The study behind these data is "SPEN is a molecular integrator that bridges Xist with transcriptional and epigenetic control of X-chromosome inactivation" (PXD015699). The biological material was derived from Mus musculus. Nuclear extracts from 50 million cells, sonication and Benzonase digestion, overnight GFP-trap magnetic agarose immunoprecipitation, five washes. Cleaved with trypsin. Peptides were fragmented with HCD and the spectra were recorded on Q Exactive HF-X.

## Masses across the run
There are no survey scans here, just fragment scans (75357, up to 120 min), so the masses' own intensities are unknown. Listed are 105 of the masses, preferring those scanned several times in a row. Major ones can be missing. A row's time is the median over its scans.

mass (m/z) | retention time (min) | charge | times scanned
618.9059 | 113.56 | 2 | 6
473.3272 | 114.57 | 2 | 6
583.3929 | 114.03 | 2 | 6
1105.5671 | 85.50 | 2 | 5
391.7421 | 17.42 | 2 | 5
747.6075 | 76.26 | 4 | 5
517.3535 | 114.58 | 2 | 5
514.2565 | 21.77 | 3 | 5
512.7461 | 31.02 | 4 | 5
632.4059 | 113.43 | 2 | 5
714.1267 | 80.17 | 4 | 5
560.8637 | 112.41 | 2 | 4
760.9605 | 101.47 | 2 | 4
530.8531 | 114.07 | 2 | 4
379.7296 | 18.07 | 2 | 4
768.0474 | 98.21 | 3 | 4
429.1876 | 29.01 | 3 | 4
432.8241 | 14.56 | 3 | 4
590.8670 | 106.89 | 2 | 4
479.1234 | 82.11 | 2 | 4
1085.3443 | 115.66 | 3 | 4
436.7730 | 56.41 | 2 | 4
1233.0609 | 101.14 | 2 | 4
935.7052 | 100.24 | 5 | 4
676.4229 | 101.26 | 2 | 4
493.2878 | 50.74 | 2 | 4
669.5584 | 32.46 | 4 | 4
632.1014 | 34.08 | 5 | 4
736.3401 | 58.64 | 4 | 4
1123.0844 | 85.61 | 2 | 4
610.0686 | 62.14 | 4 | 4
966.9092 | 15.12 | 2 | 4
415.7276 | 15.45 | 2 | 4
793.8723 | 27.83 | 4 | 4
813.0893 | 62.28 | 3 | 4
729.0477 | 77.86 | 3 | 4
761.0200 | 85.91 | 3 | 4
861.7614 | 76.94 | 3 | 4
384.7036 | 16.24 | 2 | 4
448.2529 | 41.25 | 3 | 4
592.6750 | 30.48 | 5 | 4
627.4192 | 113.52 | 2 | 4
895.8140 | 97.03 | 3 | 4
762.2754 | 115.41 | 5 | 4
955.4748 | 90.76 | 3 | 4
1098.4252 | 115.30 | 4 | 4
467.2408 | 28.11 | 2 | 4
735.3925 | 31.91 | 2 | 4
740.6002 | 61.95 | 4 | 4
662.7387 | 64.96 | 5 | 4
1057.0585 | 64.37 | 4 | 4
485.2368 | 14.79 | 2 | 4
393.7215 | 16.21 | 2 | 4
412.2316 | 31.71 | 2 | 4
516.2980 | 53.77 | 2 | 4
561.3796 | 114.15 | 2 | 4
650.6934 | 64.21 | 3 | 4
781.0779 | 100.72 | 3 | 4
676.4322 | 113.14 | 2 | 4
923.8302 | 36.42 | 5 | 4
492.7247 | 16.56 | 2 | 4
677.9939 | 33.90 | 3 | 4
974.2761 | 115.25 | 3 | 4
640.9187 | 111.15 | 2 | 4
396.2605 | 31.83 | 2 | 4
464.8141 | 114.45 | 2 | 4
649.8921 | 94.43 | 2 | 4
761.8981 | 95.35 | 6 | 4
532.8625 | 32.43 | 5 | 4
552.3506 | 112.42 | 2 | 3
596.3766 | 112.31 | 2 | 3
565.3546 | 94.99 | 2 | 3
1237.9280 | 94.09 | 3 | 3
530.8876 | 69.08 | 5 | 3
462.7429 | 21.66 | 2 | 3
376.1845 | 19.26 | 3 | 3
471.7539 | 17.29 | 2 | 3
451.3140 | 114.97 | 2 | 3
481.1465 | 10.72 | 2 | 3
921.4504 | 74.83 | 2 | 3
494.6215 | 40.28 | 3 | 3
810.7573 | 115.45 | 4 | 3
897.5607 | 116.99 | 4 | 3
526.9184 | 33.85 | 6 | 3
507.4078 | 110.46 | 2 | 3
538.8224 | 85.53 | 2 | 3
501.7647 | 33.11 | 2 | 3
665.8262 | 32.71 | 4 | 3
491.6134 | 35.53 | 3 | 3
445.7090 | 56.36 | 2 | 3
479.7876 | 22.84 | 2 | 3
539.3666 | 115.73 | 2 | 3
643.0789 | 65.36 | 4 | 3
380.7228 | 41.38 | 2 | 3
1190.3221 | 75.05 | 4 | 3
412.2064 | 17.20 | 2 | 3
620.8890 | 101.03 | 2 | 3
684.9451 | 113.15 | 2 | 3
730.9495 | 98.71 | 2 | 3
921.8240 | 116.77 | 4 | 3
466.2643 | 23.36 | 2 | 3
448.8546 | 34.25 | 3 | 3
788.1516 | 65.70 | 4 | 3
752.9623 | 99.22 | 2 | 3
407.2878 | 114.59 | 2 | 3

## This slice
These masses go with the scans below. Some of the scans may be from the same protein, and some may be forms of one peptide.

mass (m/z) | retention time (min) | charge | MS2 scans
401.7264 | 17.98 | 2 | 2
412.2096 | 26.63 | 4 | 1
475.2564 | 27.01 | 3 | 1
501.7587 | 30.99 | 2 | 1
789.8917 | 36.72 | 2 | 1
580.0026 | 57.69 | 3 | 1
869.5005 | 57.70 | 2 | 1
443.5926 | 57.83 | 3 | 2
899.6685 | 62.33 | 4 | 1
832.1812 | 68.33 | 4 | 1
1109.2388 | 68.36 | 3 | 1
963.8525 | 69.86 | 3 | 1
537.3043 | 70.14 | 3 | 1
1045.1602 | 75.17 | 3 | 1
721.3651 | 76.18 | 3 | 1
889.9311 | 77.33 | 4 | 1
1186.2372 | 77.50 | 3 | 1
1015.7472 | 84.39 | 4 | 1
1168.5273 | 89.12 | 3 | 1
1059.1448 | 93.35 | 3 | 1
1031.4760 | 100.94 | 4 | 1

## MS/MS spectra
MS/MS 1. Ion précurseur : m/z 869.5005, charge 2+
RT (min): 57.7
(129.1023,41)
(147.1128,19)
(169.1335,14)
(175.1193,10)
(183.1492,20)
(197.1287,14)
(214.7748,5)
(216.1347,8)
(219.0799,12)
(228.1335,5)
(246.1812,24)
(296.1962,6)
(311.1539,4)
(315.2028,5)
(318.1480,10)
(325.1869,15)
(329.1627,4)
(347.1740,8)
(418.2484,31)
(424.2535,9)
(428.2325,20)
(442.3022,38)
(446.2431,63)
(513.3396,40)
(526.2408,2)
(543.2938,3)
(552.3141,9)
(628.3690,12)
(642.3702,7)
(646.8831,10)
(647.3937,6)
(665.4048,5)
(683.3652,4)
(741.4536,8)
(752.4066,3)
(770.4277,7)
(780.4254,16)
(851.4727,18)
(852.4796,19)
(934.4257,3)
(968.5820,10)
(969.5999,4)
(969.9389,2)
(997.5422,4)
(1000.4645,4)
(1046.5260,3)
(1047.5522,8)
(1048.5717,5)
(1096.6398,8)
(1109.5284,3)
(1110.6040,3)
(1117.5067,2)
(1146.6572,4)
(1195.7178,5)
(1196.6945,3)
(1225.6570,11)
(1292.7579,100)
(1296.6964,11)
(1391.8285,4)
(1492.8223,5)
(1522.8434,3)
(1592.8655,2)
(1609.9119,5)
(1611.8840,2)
Peak identities: 129.1023 = y(1)-H2O, 147.1128 = y(1), 169.1335 = int(VP-CO), 197.1287 = int(VP), 216.1347 = b(2), 219.0799 = int(SM), 228.1335 = int(VQ), 246.1812 = y(2), 296.1962 = int(VPV), 318.1480 = int(SMV), 325.1869 = int(PVQ), 329.1627 = b(3)-H2O, 347.1740 = b(3), 418.2484 = a(4), 424.2535 = int(VPVQ), 428.2325 = b(4)-H2O, 442.3022 = y(4), 446.2431 = b(4), 513.3396 = y(5), 543.2938 = b(5), 552.3141 = int(PVQVQ), 628.3690 = y(6), 642.3702 = b(6), 646.8831 = y(12)++, 741.4536 = y(7), 752.4066 = b(7)-H2O, 770.4277 = b(7), 851.4727 = b(8)-H2O, 852.4796 = b(8)-NH3, 968.5820 = y(9), 997.5422 = b(9), 1096.6398 = y(10), 1195.7178 = y(11), 1225.6570 = b(11), 1292.7579 = y(12), 1296.6964 = b(12), 1391.8285 = y(13), 1492.8223 = b(14), 1522.8434 = y(14), 1592.8655 = y(15)-NH3, 1609.9119 = y(15)
Likeliest peptide: KSMVPVQVQLDAPVVK [99%]

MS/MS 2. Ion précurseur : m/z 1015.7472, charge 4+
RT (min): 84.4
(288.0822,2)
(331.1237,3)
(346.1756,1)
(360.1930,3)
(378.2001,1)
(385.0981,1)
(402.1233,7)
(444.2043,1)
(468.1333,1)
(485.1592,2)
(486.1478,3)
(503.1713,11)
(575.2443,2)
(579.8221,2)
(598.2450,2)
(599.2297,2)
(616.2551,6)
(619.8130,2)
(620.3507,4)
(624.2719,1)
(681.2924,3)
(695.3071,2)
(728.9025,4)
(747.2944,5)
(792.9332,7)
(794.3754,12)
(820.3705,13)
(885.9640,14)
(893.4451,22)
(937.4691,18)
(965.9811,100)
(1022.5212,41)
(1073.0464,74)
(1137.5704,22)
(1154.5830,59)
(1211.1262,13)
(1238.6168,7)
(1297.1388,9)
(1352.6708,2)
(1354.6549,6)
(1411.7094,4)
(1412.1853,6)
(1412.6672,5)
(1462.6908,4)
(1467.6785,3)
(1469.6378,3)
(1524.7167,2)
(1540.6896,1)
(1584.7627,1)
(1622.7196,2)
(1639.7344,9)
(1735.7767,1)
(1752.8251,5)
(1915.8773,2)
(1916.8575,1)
Peak identities: 288.0822 = int(DGD), 331.1237 = int(TND), 360.1930 = int(LYT-H2O), 378.2001 = int(LYT), 402.1233 = int(NDGD), 579.8221 = y(10)++, 619.8130 = b(12)++, 620.3507 = y(5), 681.2924 = b(7), 728.9025 = y(13)++, 792.9332 = y(14)++, 794.3754 = b(8), 820.3705 = b(16)++, 885.9640 = y(16)++, 893.4451 = b(9), 937.4691 = y(17)++, 965.9811 = y(18)++, 1022.5212 = y(19)++, 1073.0464 = y(20)++, 1137.5704 = b(11), 1154.5830 = y(21)++, 1211.1262 = y(22)++, 1238.6168 = b(12), 1297.1388 = y(24)++, 1352.6708 = b(13), 1354.6549 = y(25)++, 1467.6785 = b(14), 1524.7167 = b(15), 1622.7196 = b(16)-NH3, 1639.7344 = b(16), 1735.7767 = b(17)-NH3, 1752.8251 = b(17), 1915.8773 = b(18)
Likeliest peptide: VASGNDHLVMLTNDGDLYTLGCGEQGQLGRVPELFANR [99%]

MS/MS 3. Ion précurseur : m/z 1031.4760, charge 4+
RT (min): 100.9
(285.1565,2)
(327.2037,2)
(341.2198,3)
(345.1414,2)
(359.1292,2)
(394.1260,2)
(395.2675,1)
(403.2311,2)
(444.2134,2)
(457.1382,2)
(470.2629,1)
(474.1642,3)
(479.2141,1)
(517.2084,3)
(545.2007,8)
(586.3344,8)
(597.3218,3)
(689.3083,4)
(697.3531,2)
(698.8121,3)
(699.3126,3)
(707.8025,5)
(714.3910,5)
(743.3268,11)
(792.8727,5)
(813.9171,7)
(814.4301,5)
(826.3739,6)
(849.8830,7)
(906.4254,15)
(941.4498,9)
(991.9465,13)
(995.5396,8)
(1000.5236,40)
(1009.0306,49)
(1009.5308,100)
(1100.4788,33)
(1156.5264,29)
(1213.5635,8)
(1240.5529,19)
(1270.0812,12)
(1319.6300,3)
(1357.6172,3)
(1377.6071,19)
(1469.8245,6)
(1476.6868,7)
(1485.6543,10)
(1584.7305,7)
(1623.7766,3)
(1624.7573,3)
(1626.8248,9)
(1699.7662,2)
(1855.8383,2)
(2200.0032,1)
Peak identities: 285.1565 = int(AVN), 327.2037 = int(VNL), 341.2198 = int(NLI), 345.1414 = int(DTGA), 359.1292 = b(3), 403.2311 = y(3), 470.2629 = int(NLIE), 474.1642 = b(4), 517.2084 = a(5), 545.2007 = b(5), 597.3218 = int(PKEEI), 689.3083 = y(11)++, 698.8121 = b(13)-H2O++, 699.3126 = b(13)-H2O++ isotope, 707.8025 = b(13)++, 743.3268 = b(14)++, 792.8727 = b(15)++, 826.3739 = y(6), 849.8830 = b(16)++, 906.4254 = b(17)++, 991.9465 = y(18)++, 1156.5264 = y(21)++, 1240.5529 = y(10), 1270.0812 = y(23)++, 1319.6300 = y(24)++, 1357.6172 = b(12), 1377.6071 = y(11), 1476.6868 = y(12), 1485.6543 = b(14), 1584.7305 = b(15), 1623.7766 = y(13)
Likeliest peptide: WGDDAPKEEIDTGAVNLIESGACGAFVHGLEDEMYEVR [90%]

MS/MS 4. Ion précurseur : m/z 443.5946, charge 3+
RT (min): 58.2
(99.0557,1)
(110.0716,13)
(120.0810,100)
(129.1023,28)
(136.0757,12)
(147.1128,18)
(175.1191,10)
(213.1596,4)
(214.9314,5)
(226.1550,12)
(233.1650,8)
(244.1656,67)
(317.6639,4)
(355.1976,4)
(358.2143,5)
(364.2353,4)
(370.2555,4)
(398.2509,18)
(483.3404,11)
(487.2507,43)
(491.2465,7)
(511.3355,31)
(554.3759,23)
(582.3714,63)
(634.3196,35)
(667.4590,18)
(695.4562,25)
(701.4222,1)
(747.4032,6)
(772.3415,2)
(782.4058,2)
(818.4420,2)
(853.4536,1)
Peak identities: 99.0557 = b(2)-NH3++, 120.0810 = F immonium, 129.1023 = y(1)-H2O, 147.1128 = y(1), 226.1550 = y(2)-H2O, 244.1656 = y(2), 317.6639 = y(6)++, 355.1976 = y(3)-H2O, 370.2555 = a(4), 398.2509 = b(4), 483.3404 = a(5), 487.2507 = y(5), 511.3355 = b(5), 554.3759 = a(6), 582.3714 = b(6), 634.3196 = y(6), 667.4590 = a(7), 695.4562 = b(7), 747.4032 = y(7), 818.4420 = y(8)
Likeliest peptide: RGLALALFGGEPK [99%]

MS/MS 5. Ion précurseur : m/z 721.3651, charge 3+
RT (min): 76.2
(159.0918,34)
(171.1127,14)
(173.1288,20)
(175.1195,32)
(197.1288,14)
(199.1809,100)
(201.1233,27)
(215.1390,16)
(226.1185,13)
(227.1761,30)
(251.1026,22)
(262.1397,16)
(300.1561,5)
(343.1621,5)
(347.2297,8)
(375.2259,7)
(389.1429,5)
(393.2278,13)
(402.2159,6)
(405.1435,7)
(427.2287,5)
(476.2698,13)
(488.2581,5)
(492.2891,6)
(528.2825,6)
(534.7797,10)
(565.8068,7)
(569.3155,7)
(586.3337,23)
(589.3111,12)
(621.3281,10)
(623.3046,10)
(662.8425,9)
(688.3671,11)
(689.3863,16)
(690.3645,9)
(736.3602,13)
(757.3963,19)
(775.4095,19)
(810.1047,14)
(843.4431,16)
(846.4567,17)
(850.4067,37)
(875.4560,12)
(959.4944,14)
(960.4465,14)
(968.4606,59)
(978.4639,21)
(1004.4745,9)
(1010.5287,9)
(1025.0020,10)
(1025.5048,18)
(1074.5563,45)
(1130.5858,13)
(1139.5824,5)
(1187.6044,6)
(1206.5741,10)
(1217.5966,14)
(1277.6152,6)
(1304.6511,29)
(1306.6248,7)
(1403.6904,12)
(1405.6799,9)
Peak identities: 199.1809 = a(2), 227.1761 = b(2), 262.1397 = y(2), 375.2259 = y(3), 405.1435 = int(GSME), 476.2698 = y(4), 488.2581 = y(8)-H2O++, 757.3963 = y(13)-H2O++, 846.4567 = y(7), 968.4606 = y(17)++, 1025.0020 = y(18)++, 1025.5048 = y(18)++ isotope, 1130.5858 = y(9), 1304.6511 = y(11)
Likeliest peptide: LLGSMEQVSSHFLEQTLDK [99%]

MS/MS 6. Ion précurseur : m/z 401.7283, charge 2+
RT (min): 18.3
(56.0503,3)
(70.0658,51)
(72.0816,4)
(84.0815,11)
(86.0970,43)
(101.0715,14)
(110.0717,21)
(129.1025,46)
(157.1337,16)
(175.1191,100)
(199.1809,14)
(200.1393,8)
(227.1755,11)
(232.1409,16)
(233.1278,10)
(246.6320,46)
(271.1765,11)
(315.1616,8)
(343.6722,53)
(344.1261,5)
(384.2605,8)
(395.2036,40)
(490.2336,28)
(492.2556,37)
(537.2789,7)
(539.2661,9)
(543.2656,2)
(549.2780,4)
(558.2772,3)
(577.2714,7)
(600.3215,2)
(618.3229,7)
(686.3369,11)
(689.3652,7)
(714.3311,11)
Peak identities: nothing assigned
Likeliest peptide: unknown

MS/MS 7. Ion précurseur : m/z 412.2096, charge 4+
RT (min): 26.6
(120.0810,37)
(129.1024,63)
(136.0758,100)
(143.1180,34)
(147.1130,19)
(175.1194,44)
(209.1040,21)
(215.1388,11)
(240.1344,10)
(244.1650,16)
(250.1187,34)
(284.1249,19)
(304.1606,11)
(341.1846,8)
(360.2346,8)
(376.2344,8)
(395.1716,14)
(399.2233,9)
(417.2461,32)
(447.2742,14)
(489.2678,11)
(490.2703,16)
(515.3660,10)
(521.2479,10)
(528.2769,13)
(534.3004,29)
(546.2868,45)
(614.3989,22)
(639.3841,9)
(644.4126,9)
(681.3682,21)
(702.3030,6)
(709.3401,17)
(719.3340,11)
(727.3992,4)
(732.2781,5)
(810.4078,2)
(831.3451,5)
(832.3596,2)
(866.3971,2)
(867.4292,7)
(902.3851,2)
Peak identities: 120.0810 = F immonium, 129.1024 = y(1)-H2O, 136.0758 = Y immonium, 147.1130 = y(1), 341.1846 = y(6)++, 360.2346 = y(3), 447.2742 = y(4), 521.2479 = y(10)++, 534.3004 = y(5), 681.3682 = y(6), 810.4078 = y(7), 867.4292 = y(8)
Likeliest peptide: AKELYSSGEFSSGRK [99%]

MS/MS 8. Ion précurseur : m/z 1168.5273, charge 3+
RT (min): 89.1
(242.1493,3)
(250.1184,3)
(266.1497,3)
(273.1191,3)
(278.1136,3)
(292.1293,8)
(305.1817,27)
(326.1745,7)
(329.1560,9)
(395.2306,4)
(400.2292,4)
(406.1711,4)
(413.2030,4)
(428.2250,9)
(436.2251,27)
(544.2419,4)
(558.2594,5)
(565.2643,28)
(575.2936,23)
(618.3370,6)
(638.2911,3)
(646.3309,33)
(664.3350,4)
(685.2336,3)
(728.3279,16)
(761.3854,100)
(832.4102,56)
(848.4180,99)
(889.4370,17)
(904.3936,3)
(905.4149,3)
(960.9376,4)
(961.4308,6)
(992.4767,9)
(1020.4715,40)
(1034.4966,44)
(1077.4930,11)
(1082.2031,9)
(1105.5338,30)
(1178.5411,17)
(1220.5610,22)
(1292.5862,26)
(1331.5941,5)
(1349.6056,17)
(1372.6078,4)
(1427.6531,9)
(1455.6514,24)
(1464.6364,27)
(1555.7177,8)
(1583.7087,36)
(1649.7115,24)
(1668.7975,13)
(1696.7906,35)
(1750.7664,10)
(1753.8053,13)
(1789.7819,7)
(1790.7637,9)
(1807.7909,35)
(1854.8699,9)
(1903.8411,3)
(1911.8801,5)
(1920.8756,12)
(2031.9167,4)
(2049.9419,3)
Peak identities: 242.1493 = int(QL), 250.1184 = int(NY-CO), 273.1191 = int(GTN), 278.1136 = int(NY), 292.1293 = int(YQ), 305.1817 = y(3), 329.1560 = b(3), 400.2292 = a(4), 406.1711 = int(NYQ), 413.2030 = int(SPVE), 428.2250 = b(4), 436.2251 = y(4), 558.2594 = int(PVEMT), 565.2643 = y(5), 575.2936 = b(5), 618.3370 = a(6), 646.3309 = b(6), 664.3350 = y(6), 728.3279 = b(13)++, 761.3854 = y(7), 832.4102 = b(7), 848.4180 = y(8), 889.4370 = b(8), 904.3936 = y(17)++, 960.9376 = y(18)++, 961.4308 = y(18)++ isotope, 992.4767 = a(9), 1020.4715 = b(9), 1034.4966 = y(9), 1077.4930 = b(10), 1105.5338 = y(10), 1178.5411 = b(11), 1220.5610 = y(11), 1292.5862 = b(12), 1331.5941 = y(12)-H2O, 1349.6056 = y(12), 1427.6531 = a(13), 1455.6514 = b(13), 1464.6364 = y(13), 1555.7177 = a(14), 1583.7087 = b(14), 1649.7115 = y(15), 1668.7975 = a(15), 1696.7906 = b(15), 1750.7664 = y(16), 1753.8053 = b(16), 1789.7819 = y(17)-H2O, 1790.7637 = y(17)-NH3, 1807.7909 = y(17), 1854.8699 = b(17), 1903.8411 = y(18)-NH3, 1911.8801 = b(18), 1920.8756 = y(18)
Likeliest peptide: DGRVFAWGMGTNYQLGTGQDEDAWSPVEMTGK [99%]

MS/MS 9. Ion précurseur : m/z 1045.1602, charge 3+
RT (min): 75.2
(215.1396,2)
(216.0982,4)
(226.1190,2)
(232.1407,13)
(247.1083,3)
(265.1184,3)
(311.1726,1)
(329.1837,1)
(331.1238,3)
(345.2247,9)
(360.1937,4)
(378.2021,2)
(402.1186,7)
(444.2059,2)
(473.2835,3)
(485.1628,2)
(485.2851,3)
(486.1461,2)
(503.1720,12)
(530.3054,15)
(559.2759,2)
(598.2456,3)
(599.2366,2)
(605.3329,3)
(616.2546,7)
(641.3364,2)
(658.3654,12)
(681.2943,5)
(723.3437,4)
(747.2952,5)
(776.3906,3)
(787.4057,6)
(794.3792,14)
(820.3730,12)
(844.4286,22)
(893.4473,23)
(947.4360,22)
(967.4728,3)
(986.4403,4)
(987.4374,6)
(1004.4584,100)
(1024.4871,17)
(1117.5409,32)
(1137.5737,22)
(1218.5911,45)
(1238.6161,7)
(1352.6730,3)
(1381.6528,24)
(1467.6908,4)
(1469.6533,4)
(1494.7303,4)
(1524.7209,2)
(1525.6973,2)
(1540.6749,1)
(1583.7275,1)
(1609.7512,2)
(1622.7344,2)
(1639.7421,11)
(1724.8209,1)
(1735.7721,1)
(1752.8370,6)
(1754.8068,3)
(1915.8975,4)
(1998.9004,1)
Relative to scan 2, this peptide measures about 926.50 Da lighter. Recurring here: scan 2's b(12), b(13), b(14), b(15), b(16), b(16)++, b(17) and b(18). Moved by the same mass, divided by the ion's charge: scan 2's y(19)++ to 559.2759 (y(11)++ here).
Peak identities: 215.1396 = int(LT), 216.0982 = int(TN), 232.1407 = y(2), 247.1083 = int(YT-H2O), 265.1184 = int(YT), 311.1726 = int(LTN-H2O), 329.1837 = int(LTN), 331.1238 = int(TND), 345.2247 = y(3), 360.1937 = int(LYT-H2O), 378.2021 = int(LYT), 444.2059 = int(LTND), 473.2835 = y(4), 530.3054 = y(5), 559.2759 = y(11)++, 641.3364 = y(6)-NH3, 658.3654 = y(6), 681.2943 = b(7), 787.4057 = y(7), 794.3792 = b(8), 820.3730 = b(16)++, 844.4286 = y(8), 893.4473 = b(9), 947.4360 = y(9), 986.4403 = y(10)-H2O, 987.4374 = y(10)-NH3, 1004.4584 = y(10), 1024.4871 = b(10), 1117.5409 = y(11), 1137.5737 = b(11), 1218.5911 = y(12), 1238.6161 = b(12), 1352.6730 = b(13), 1381.6528 = y(13), 1467.6908 = b(14), 1494.7303 = y(14), 1524.7209 = b(15), 1609.7512 = y(15), 1639.7421 = b(16), 1724.8209 = a(17), 1752.8370 = b(17), 1915.8975 = b(18)
Likeliest peptide: VASGNDHLVMLTNDGDLYTLGCGEQGQLGR [99%]

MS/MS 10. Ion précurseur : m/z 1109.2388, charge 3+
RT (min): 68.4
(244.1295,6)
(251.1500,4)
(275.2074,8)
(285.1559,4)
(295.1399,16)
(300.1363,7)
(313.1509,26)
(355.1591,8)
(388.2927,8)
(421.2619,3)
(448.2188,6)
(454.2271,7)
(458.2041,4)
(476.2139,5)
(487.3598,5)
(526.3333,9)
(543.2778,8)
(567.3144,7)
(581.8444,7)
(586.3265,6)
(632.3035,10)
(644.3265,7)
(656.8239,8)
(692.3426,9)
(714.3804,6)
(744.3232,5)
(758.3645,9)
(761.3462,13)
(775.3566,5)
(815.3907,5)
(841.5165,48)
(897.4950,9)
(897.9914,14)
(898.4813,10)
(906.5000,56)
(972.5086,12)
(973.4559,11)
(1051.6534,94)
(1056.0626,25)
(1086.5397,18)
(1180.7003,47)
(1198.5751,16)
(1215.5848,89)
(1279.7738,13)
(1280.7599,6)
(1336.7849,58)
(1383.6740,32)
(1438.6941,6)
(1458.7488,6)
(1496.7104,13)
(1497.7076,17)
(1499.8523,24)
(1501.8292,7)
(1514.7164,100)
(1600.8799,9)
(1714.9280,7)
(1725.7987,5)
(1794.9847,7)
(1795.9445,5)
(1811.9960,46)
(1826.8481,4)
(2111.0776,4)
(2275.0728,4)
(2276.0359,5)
Peak identities: 244.1295 = b(2), 275.2074 = y(2), 295.1399 = int(PNT-H2O), 300.1363 = int(PAM), 313.1509 = int(PNT), 355.1591 = b(3)-H2O, 388.2927 = y(3), 421.2619 = y(7)++, 454.2271 = int(PQEV), 476.2139 = int(PNTY), 487.3598 = y(4), 526.3333 = y(9)++, 543.2778 = b(5), 567.3144 = int(PQEVL), 581.8444 = y(10)-H2O++, 632.3035 = int(PNTYGV), 644.3265 = b(6), 656.8239 = b(13)++, 692.3426 = b(14)++, 758.3645 = b(7), 815.3907 = b(8), 841.5165 = y(7), 897.4950 = y(16)-H2O++, 897.9914 = y(16)-NH3++, 906.5000 = y(16)++, 973.4559 = b(10), 1051.6534 = y(9), 1056.0626 = y(19)++, 1086.5397 = b(11), 1180.7003 = y(10), 1198.5751 = b(12)-NH3, 1215.5848 = b(12), 1279.7738 = y(11), 1336.7849 = y(12), 1383.6740 = b(14), 1496.7104 = b(15)-H2O, 1497.7076 = b(15)-NH3, 1499.8523 = y(13), 1514.7164 = b(15), 1600.8799 = y(14), 1714.9280 = y(15), 1725.7987 = b(17), 1794.9847 = y(16)-NH3, 1811.9960 = y(16), 1826.8481 = b(18), 2275.0728 = b(22)
Likeliest peptide: KDEGLTNGGTLEPAMPNTYGVEPLPQEVLKK [99%]

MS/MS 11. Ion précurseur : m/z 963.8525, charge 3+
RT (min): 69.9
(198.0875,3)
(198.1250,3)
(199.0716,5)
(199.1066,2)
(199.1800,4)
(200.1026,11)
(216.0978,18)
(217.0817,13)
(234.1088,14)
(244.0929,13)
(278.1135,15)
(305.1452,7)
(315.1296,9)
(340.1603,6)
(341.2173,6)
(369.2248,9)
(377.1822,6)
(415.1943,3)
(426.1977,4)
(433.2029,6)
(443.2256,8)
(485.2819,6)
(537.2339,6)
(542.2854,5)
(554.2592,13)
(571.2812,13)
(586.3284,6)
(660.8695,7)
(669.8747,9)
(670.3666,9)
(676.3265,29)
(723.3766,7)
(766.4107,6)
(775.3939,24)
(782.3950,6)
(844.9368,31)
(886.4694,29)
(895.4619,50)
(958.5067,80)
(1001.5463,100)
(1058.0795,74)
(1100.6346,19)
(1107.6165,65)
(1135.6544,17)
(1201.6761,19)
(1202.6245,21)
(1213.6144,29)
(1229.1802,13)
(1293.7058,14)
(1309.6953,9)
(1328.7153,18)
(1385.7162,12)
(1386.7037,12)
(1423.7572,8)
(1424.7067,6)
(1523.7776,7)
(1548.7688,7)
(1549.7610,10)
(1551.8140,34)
Peak identities: 200.1026 = int(QA), 216.0978 = y(2)-H2O, 217.0817 = y(2)-NH3, 234.1088 = y(2), 244.0929 = int(EN), 305.1452 = y(3), 315.1296 = int(DQA), 415.1943 = y(4)-H2O, 433.2029 = y(4), 443.2256 = int(KDQA), 660.8695 = y(12)-H2O++, 669.8747 = y(12)++, 676.3265 = y(6), 723.3766 = b(6), 775.3939 = y(7), 844.9368 = b(16)++, 895.4619 = b(17)++, 1058.0795 = b(20)++, 1100.6346 = y(10), 1107.6165 = b(21)++, 1135.6544 = b(10), 1201.6761 = y(11), 1229.1802 = b(23)++, 1309.6953 = b(12), 1328.7153 = b(25)++, 1423.7572 = b(14), 1551.8140 = b(15)
Likeliest peptide: (-17.03)-QLENRVVLTVSSGGQHTVLLVKDQAQS [99%]

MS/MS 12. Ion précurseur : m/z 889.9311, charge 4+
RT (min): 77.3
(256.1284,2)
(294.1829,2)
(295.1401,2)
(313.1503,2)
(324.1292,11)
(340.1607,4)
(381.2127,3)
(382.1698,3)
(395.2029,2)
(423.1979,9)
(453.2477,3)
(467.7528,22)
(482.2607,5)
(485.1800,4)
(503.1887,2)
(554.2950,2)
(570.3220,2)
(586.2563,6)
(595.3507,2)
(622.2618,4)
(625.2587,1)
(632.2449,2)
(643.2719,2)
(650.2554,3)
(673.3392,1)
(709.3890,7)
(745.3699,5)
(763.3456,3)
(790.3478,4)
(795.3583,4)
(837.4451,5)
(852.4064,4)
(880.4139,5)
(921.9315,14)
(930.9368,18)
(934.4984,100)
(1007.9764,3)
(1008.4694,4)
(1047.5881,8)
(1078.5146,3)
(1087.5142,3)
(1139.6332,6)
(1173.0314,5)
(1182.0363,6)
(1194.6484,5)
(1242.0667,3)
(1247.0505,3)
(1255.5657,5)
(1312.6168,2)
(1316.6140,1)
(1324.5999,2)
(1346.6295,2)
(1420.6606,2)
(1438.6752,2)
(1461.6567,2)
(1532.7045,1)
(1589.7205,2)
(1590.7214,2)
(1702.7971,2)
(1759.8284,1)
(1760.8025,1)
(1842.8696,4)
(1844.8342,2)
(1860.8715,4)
Peak identities: 256.1284 = int(GTP), 294.1829 = y(2), 313.1503 = int(GTPG), 324.1292 = b(3), 340.1607 = int(PQN), 381.2127 = y(3), 395.2029 = a(4), 423.1979 = b(4), 453.2477 = int(IPQN), 467.7528 = y(8)++, 482.2607 = y(4), 503.1887 = int(PGTGSC), 554.2950 = int(PQNLT), 586.2563 = b(5), 595.3507 = y(5), 709.3890 = y(6), 790.3478 = b(7), 795.3583 = b(14)++, 837.4451 = y(7), 880.4139 = b(16)++, 921.9315 = b(17)-H2O++, 930.9368 = b(17)++, 934.4984 = y(8), 1007.9764 = b(19)++, 1008.4694 = b(19)++ isotope, 1047.5881 = y(9), 1078.5146 = y(30)+++, 1173.0314 = b(23)-H2O++, 1182.0363 = b(23)++, 1194.6484 = y(10), 1247.0505 = b(24)-NH3++, 1255.5657 = b(24)++, 1324.5999 = b(12), 1461.6567 = b(13), 1589.7205 = b(14), 1590.7214 = b(14) isotope, 1702.7971 = b(15), 1759.8284 = b(16), 1842.8696 = b(17)-H2O, 1860.8715 = b(17)
Likeliest peptide: EGHVYGFGLSNYHQLGTPGTGSCFIPQNLTSFK [99%]

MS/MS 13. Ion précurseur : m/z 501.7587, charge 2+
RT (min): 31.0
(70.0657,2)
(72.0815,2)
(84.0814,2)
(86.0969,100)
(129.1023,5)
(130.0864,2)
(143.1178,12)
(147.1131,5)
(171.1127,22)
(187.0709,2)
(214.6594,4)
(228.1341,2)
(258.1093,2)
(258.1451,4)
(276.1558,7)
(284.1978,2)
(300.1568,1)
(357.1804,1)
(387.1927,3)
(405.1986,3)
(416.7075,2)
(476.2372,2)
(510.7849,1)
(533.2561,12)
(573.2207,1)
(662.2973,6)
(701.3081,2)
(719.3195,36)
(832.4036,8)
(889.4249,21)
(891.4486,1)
Peak identities: 84.0814 = K-NH3 immonium, 86.0969 = L/I immonium, 129.1023 = y(1)-H2O, 130.0864 = y(1)-NH3, 143.1178 = a(2), 147.1131 = y(1), 171.1127 = b(2), 187.0709 = int(GE), 228.1341 = int(GLG), 258.1093 = int(EGA), 258.1451 = y(2)-H2O, 276.1558 = y(2), 284.1978 = b(3), 300.1568 = int(LGE), 387.1927 = y(3)-H2O, 405.1986 = y(3), 416.7075 = y(8)++, 476.2372 = y(4), 533.2561 = y(5), 662.2973 = y(6), 701.3081 = y(7)-H2O, 719.3195 = y(7), 832.4036 = y(8), 889.4249 = y(9)
Likeliest peptide: LGLGEGAEEK [99%]

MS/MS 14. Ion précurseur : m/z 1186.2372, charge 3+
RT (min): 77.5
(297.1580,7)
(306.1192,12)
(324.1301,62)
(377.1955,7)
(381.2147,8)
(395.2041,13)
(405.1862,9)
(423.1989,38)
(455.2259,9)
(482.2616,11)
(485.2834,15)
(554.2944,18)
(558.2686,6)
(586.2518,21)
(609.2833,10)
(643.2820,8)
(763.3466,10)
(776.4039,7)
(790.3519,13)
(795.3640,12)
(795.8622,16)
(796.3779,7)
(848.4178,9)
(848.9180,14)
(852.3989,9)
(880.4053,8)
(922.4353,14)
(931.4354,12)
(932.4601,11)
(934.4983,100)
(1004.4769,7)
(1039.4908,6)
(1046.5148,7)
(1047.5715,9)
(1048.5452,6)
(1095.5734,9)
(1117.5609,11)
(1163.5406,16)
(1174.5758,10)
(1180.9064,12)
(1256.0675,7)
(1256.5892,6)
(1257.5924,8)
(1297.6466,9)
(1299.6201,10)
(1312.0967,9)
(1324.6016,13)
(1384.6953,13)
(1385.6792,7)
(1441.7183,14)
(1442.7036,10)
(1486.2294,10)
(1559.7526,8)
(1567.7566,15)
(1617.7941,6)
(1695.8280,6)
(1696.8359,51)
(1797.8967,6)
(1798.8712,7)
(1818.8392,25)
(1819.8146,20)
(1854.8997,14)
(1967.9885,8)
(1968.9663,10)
The same neutral mass as scan 12, at another charge and at about the same time. Recurring here: scan 12's b(7), b(12), b(14)++, b(16)++, y(3), y(4), y(8) and y(9).
Peak identities: 306.1192 = b(3)-H2O, 324.1301 = b(3), 381.2147 = y(3), 395.2041 = a(4), 405.1862 = b(4)-H2O, 423.1989 = b(4), 482.2616 = y(4), 554.2944 = int(PQNLT), 558.2686 = a(5), 586.2518 = b(5), 643.2820 = b(6), 790.3519 = b(7), 795.3640 = b(14)++, 795.8622 = b(14)++ isotope, 848.9180 = y(16)++, 880.4053 = b(16)++, 922.4353 = b(17)-NH3++, 934.4983 = y(8), 1047.5715 = y(9), 1048.5452 = y(20)++, 1297.6466 = y(11), 1312.0967 = b(25)++, 1324.6016 = b(12), 1384.6953 = y(12), 1441.7183 = y(13), 1486.2294 = y(28)++, 1567.7566 = y(29)++, 1696.8359 = y(16), 1797.8967 = y(17), 1854.8997 = y(18), 1967.9885 = y(19)
Likeliest peptide: EGHVYGFGLSNYHQLGTPGTGSCFIPQNLTSFK [99%]

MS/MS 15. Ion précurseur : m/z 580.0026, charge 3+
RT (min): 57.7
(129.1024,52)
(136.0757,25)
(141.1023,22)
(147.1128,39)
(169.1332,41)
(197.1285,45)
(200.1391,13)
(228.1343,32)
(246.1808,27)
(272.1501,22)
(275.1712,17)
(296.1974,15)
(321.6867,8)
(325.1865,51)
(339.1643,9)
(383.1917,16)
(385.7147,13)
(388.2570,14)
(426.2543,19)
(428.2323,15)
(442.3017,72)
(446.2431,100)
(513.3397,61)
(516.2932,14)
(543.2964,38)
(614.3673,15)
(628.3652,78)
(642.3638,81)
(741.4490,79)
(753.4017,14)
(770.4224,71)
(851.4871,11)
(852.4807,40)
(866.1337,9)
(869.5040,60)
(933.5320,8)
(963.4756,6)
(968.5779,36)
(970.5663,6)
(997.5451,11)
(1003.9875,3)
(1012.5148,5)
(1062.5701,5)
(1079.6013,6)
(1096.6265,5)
Same neutral mass as scan 1, in a different charge state and at about the same time. Shared peaks include scan 1's y(1), y(2), y(4), y(5), y(6), y(7), y(9) and y(10).
Peak identities: 129.1024 = y(1)-H2O, 147.1128 = y(1), 169.1332 = int(VP-CO), 197.1285 = int(VP), 200.1391 = int(VQ-CO), 228.1343 = int(VQ), 246.1808 = y(2), 272.1501 = b(5)++, 296.1974 = int(VPV), 321.6867 = b(6)++, 325.1865 = int(PVQ), 383.1917 = int(DAPV), 385.7147 = b(7)++, 426.2543 = y(8)-H2O++, 428.2323 = b(4)-H2O, 442.3017 = y(4), 446.2431 = b(4), 513.3397 = y(5), 543.2964 = b(5), 614.3673 = a(6), 628.3652 = y(6), 642.3638 = b(6), 741.4490 = y(7), 753.4017 = b(7)-NH3, 770.4224 = b(7), 851.4871 = b(8)-H2O, 869.5040 = parent++, 968.5779 = y(9), 997.5451 = b(9), 1079.6013 = y(10)-NH3, 1096.6265 = y(10)
Likeliest peptide: KSMVPVQVQLDAPVVK [99%]

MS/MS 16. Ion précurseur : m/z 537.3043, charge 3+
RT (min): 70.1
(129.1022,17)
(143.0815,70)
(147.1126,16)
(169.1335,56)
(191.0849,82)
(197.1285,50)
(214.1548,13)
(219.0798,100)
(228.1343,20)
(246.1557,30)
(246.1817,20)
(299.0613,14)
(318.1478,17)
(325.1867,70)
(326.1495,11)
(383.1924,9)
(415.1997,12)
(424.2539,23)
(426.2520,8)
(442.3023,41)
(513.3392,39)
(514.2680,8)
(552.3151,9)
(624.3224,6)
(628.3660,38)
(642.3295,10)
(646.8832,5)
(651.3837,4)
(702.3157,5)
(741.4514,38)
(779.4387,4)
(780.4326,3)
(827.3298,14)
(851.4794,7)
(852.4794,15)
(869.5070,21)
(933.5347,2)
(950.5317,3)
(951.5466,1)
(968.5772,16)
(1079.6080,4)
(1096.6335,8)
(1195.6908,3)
Against scan 15, this peptide measures about 128.09 Da lighter. Shared peaks include scan 15's y(1), y(2), y(4), y(5), y(6), y(7), y(9) and y(10). Shifted by that mass: that scan's b(4) to 318.1478 (b(3) here), b(5) to 415.1997 (b(4) here), b(6) to 514.2680 (b(5) here), b(7) to 642.3295 (b(6) here).
Peak identities: 129.1022 = y(1)-H2O, 147.1126 = y(1), 169.1335 = int(VP-CO), 191.0849 = a(2), 197.1285 = int(VP), 219.0798 = b(2), 228.1343 = int(VQ), 246.1817 = y(2), 318.1478 = b(3), 325.1867 = int(PVQ), 383.1924 = int(DAPV), 415.1997 = b(4), 424.2539 = int(VPVQ), 426.2520 = y(8)-H2O++, 442.3023 = y(4), 513.3392 = y(5), 514.2680 = b(5), 552.3151 = int(PVQVQ), 624.3224 = b(6)-H2O, 628.3660 = y(6), 642.3295 = b(6), 646.8832 = y(12)++, 741.4514 = y(7), 852.4794 = y(8)-NH3, 869.5070 = y(8), 951.5466 = y(9)-NH3, 968.5772 = y(9), 1079.6080 = y(10)-NH3, 1096.6335 = y(10), 1195.6908 = y(11)
Likeliest peptide: SMVPVQVQLDAPVVK [99%]

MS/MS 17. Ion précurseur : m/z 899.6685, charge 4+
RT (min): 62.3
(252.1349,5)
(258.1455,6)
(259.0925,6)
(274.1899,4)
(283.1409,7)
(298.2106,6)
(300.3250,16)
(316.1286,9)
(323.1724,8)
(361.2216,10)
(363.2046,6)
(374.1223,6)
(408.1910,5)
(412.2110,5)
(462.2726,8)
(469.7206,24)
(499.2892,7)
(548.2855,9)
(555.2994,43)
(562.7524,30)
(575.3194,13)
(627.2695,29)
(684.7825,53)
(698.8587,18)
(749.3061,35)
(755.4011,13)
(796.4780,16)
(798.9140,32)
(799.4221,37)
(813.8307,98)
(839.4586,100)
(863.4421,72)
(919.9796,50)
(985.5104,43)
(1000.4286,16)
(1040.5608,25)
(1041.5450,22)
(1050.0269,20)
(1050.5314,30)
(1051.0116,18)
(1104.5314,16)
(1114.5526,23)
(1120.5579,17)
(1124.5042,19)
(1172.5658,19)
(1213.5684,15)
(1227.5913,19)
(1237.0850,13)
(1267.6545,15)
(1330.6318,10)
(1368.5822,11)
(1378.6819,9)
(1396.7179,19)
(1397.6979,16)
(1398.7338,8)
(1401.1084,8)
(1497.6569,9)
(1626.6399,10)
Peak identities: 259.0925 = int(EE), 274.1899 = y(2), 361.2216 = y(3), 374.1223 = int(EED), 412.2110 = b(7)++, 469.7206 = b(8)++, 555.2994 = y(5), 562.7524 = b(10)++, 627.2695 = b(11)++, 684.7825 = b(12)++, 698.8587 = y(12)++, 749.3061 = b(13)++, 755.4011 = y(13)++, 796.4780 = y(7), 798.9140 = y(14)++, 799.4221 = y(14)++ isotope, 813.8307 = b(14)++, 863.4421 = y(15)++, 919.9796 = y(16)++, 985.5104 = y(17)++, 1000.4286 = b(17)++, 1040.5608 = y(9), 1050.0269 = y(18)++, 1050.5314 = y(18)++ isotope, 1114.5526 = y(19)++, 1124.5042 = b(10), 1227.5913 = y(21)-H2O++, 1267.6545 = y(11), 1368.5822 = b(12), 1378.6819 = y(12)-H2O, 1396.7179 = y(12), 1626.6399 = b(14)
Likeliest peptide: HVERATEDGEEDEEMIESIENLEDLKGHSVR [99%]

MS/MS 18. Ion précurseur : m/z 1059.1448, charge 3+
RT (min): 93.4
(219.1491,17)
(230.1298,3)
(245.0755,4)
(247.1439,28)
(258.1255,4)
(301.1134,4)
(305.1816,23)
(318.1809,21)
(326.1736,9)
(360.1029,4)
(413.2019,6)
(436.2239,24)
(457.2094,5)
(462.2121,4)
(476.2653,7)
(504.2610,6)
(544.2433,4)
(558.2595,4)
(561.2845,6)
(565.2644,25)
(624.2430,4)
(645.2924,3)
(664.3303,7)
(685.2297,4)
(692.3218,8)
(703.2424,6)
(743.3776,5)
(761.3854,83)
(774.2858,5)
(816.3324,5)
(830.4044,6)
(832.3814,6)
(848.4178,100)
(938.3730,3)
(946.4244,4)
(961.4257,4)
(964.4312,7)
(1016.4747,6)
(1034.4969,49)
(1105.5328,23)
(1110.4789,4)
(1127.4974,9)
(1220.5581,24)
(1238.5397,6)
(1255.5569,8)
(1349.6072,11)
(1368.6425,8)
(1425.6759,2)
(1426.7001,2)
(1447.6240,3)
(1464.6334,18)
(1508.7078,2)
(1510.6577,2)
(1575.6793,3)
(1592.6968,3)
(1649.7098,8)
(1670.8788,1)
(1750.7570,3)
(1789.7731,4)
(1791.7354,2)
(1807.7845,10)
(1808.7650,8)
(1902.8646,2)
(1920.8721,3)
Against scan 8, this peptide measures about 328.15 Da lighter. The peaks in common include that scan's y(10), y(11), y(12), y(13), y(15), y(16), y(17) and y(18). Shifted by that mass: scan 8's b(5) to 247.1439 (b(2) here), b(6) to 318.1809 (b(3) here), b(7) to 504.2610 (b(4) here), b(8) to 561.2845 (b(5) here), b(9) to 692.3218 (b(6) here).
Peak identities: 219.1491 = a(2), 230.1298 = int(AW-CO), 245.0755 = int(DE), 247.1439 = b(2), 258.1255 = int(AW), 301.1134 = int(GQD), 305.1816 = y(3), 318.1809 = b(3), 326.1736 = int(PVE), 360.1029 = int(DED), 413.2019 = int(SPVE), 436.2239 = y(4), 457.2094 = int(PVEM), 462.2121 = int(FAWG), 476.2653 = a(4), 504.2610 = b(4), 558.2595 = int(PVEMT), 561.2845 = b(5), 565.2644 = y(5), 664.3303 = y(6), 692.3218 = b(6), 743.3776 = y(7)-H2O, 761.3854 = y(7), 830.4044 = y(8)-H2O, 832.3814 = b(8)-H2O, 848.4178 = y(8), 946.4244 = b(9)-H2O, 964.4312 = b(9), 1034.4969 = y(9), 1105.5328 = y(10), 1110.4789 = b(10)-NH3, 1127.4974 = b(10), 1220.5581 = y(11), 1238.5397 = b(11)-NH3, 1255.5569 = b(11), 1349.6072 = y(12), 1368.6425 = b(12), 1464.6334 = y(13), 1508.7078 = b(14)-H2O, 1592.6968 = y(14), 1649.7098 = y(15), 1750.7570 = y(16), 1789.7731 = y(17)-H2O, 1807.7845 = y(17), 1902.8646 = y(18)-H2O, 1920.8721 = y(18)
Likeliest peptide: VFAWGMGTNYQLGTGQDEDAWSPVEMTGK [99%]

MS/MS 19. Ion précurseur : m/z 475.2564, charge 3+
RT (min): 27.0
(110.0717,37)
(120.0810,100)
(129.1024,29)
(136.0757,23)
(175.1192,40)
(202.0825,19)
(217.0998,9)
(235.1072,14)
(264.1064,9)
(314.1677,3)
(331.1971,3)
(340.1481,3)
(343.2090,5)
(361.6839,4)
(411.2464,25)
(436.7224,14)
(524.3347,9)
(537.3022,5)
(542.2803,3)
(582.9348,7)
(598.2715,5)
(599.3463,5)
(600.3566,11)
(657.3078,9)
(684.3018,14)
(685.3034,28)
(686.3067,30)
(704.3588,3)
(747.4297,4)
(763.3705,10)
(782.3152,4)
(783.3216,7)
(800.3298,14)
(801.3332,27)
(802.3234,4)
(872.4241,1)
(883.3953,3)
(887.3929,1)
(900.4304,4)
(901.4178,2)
Peak identities: 110.0717 = H immonium, 136.0757 = Y immonium, 175.1192 = y(1), 331.1971 = y(5)++, 411.2464 = y(3), 524.3347 = y(4), 763.3705 = b(6), 883.3953 = b(7)-NH3, 900.4304 = b(7)
Likeliest peptide: YDRITNHIHVR [90%]

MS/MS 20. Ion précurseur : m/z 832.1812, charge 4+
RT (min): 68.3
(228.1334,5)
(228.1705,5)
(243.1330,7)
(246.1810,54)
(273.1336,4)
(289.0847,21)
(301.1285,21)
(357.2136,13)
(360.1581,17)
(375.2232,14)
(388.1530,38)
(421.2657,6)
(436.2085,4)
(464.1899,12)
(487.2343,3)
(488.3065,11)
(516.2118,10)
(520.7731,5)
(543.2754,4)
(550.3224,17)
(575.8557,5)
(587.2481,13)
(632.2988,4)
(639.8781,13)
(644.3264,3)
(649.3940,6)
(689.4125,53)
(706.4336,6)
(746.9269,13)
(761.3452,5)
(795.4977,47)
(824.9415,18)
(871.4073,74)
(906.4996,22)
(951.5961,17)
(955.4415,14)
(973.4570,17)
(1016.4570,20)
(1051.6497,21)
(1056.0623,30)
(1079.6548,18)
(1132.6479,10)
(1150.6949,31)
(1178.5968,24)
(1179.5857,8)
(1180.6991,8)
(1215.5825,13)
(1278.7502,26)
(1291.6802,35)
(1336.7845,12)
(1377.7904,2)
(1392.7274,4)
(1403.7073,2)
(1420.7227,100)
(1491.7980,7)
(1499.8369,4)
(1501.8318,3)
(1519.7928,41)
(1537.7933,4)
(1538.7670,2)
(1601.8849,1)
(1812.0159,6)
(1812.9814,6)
The same neutral mass as scan 10, at another charge and at about the same time. Shared peaks include that scan's y(7)++, y(9), y(10), y(12), y(13), y(16), y(16)++ and y(19)++.
Peak identities: 421.2657 = y(7)++, 487.2343 = b(10)++, 543.2754 = b(5), 644.3264 = b(6), 906.4996 = y(16)++, 955.4415 = b(10)-H2O, 973.4570 = b(10), 1051.6497 = y(9), 1056.0623 = y(19)++, 1180.6991 = y(10), 1215.5825 = b(12), 1336.7845 = y(12), 1499.8369 = y(13), 1812.0159 = y(16)
Likeliest peptide: KDEGLTNGGTLEPAMPNTYGVEPLPQEVLKK [90%]

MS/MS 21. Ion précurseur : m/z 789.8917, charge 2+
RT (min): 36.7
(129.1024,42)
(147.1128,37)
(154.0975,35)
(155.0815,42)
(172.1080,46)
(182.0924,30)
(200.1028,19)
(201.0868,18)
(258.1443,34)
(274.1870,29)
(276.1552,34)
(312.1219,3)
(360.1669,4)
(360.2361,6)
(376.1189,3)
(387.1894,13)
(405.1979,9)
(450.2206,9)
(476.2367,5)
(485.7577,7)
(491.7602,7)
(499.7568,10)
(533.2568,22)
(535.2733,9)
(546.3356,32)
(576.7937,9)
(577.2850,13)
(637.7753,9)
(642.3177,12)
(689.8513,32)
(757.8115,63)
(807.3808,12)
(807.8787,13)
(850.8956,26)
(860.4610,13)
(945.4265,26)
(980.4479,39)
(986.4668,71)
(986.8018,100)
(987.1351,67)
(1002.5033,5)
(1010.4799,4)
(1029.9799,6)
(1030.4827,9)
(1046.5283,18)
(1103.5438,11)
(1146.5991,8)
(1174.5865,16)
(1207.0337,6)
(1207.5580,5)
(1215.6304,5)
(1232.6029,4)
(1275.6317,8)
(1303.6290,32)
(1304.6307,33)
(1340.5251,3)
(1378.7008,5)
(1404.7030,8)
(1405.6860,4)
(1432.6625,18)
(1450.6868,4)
Relative to scan 13, this peptide measures about 576.27 Da heavier. The peaks in common include that scan's y(1), y(2), y(3), y(4) and y(5). Moved by the same mass: scan 13's b(3) to 860.4610 (b(8) here).
Peak identities: 129.1024 = y(1)-H2O, 147.1128 = y(1), 201.0868 = b(2), 258.1443 = y(2)-H2O, 276.1552 = y(2), 360.1669 = y(7)++, 387.1894 = y(3)-H2O, 405.1979 = y(3), 476.2367 = y(4), 533.2568 = y(5), 689.8513 = y(13)++, 860.4610 = b(8), 1002.5033 = y(10), 1046.5283 = b(10), 1103.5438 = b(11), 1174.5865 = b(12), 1215.6304 = y(12), 1275.6317 = a(13), 1303.6290 = b(13), 1304.6307 = b(13) isotope, 1378.7008 = y(13), 1432.6625 = b(14)
Likeliest peptide: AEYGRLGLGEGAEEK [99%]

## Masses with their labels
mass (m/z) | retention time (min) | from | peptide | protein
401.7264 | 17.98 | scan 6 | not assigned | -
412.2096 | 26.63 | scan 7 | AKELYSSGEFSSGRK | Ints4
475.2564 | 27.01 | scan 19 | YDRITNHIHVR | Mcm2
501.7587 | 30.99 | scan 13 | LGLGEGAEEK | Rcc1
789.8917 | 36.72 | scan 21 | AEYGRLGLGEGAEEK | Rcc1
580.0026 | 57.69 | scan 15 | KSMVPVQVQLDAPVVK | Rcc1
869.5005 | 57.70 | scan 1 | KSMVPVQVQLDAPVVK | Rcc1
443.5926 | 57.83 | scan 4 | RGLALALFGGEPK | Mcm2
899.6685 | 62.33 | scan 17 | HVERATEDGEEDEEMIESIENLEDLKGHSVR | Mcm2
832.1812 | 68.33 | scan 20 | KDEGLTNGGTLEPAMPNTYGVEPLPQEVLKK | Mcm2
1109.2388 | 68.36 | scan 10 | KDEGLTNGGTLEPAMPNTYGVEPLPQEVLKK | Mcm2
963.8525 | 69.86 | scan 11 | (-17.03)-QLENRVVLTVSSGGQHTVLLVKDQAQS | Rcc1
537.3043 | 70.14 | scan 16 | SMVPVQVQLDAPVVK | Rcc1
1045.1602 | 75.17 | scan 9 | VASGNDHLVMLTNDGDLYTLGCGEQGQLGR | Rcc1
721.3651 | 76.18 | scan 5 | LLGSMEQVSSHFLEQTLDK | Ints4
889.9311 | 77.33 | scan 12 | EGHVYGFGLSNYHQLGTPGTGSCFIPQNLTSFK | Rcc1
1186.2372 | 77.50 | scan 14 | EGHVYGFGLSNYHQLGTPGTGSCFIPQNLTSFK | Rcc1
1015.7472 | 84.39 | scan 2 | VASGNDHLVMLTNDGDLYTLGCGEQGQLGRVPELFANR | Rcc1
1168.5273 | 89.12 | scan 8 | DGRVFAWGMGTNYQLGTGQDEDAWSPVEMTGK | Rcc1
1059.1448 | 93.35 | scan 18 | VFAWGMGTNYQLGTGQDEDAWSPVEMTGK | Rcc1
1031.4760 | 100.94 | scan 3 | WGDDAPKEEIDTGAVNLIESGACGAFVHGLEDEMYEVR | Ints4

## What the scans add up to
- Scans 1, 2, 8, 9, 11, 12, 13, 14, 15, 16, 18 and 21: 10 peptides of Regulator of chromosome condensation (Rcc1, Q8VE37). These scans cover residues 161-214, 258-290, 321-335 and 363-421 of its 421 residues.
- Scans 3, 5 and 7: 3 peptides of Integrator complex subunit 4 (Ints4, Q8CIM8). These scans cover residues 306-324 and 340-392 of its 964 residues.
- Scans 4, 10, 17, 19 and 20: 4 peptides of DNA replication licensing factor MCM2 (Mcm2, P97310). These scans cover residues 153-183, 274-284, 493-505 and 692-722 of its 904 residues.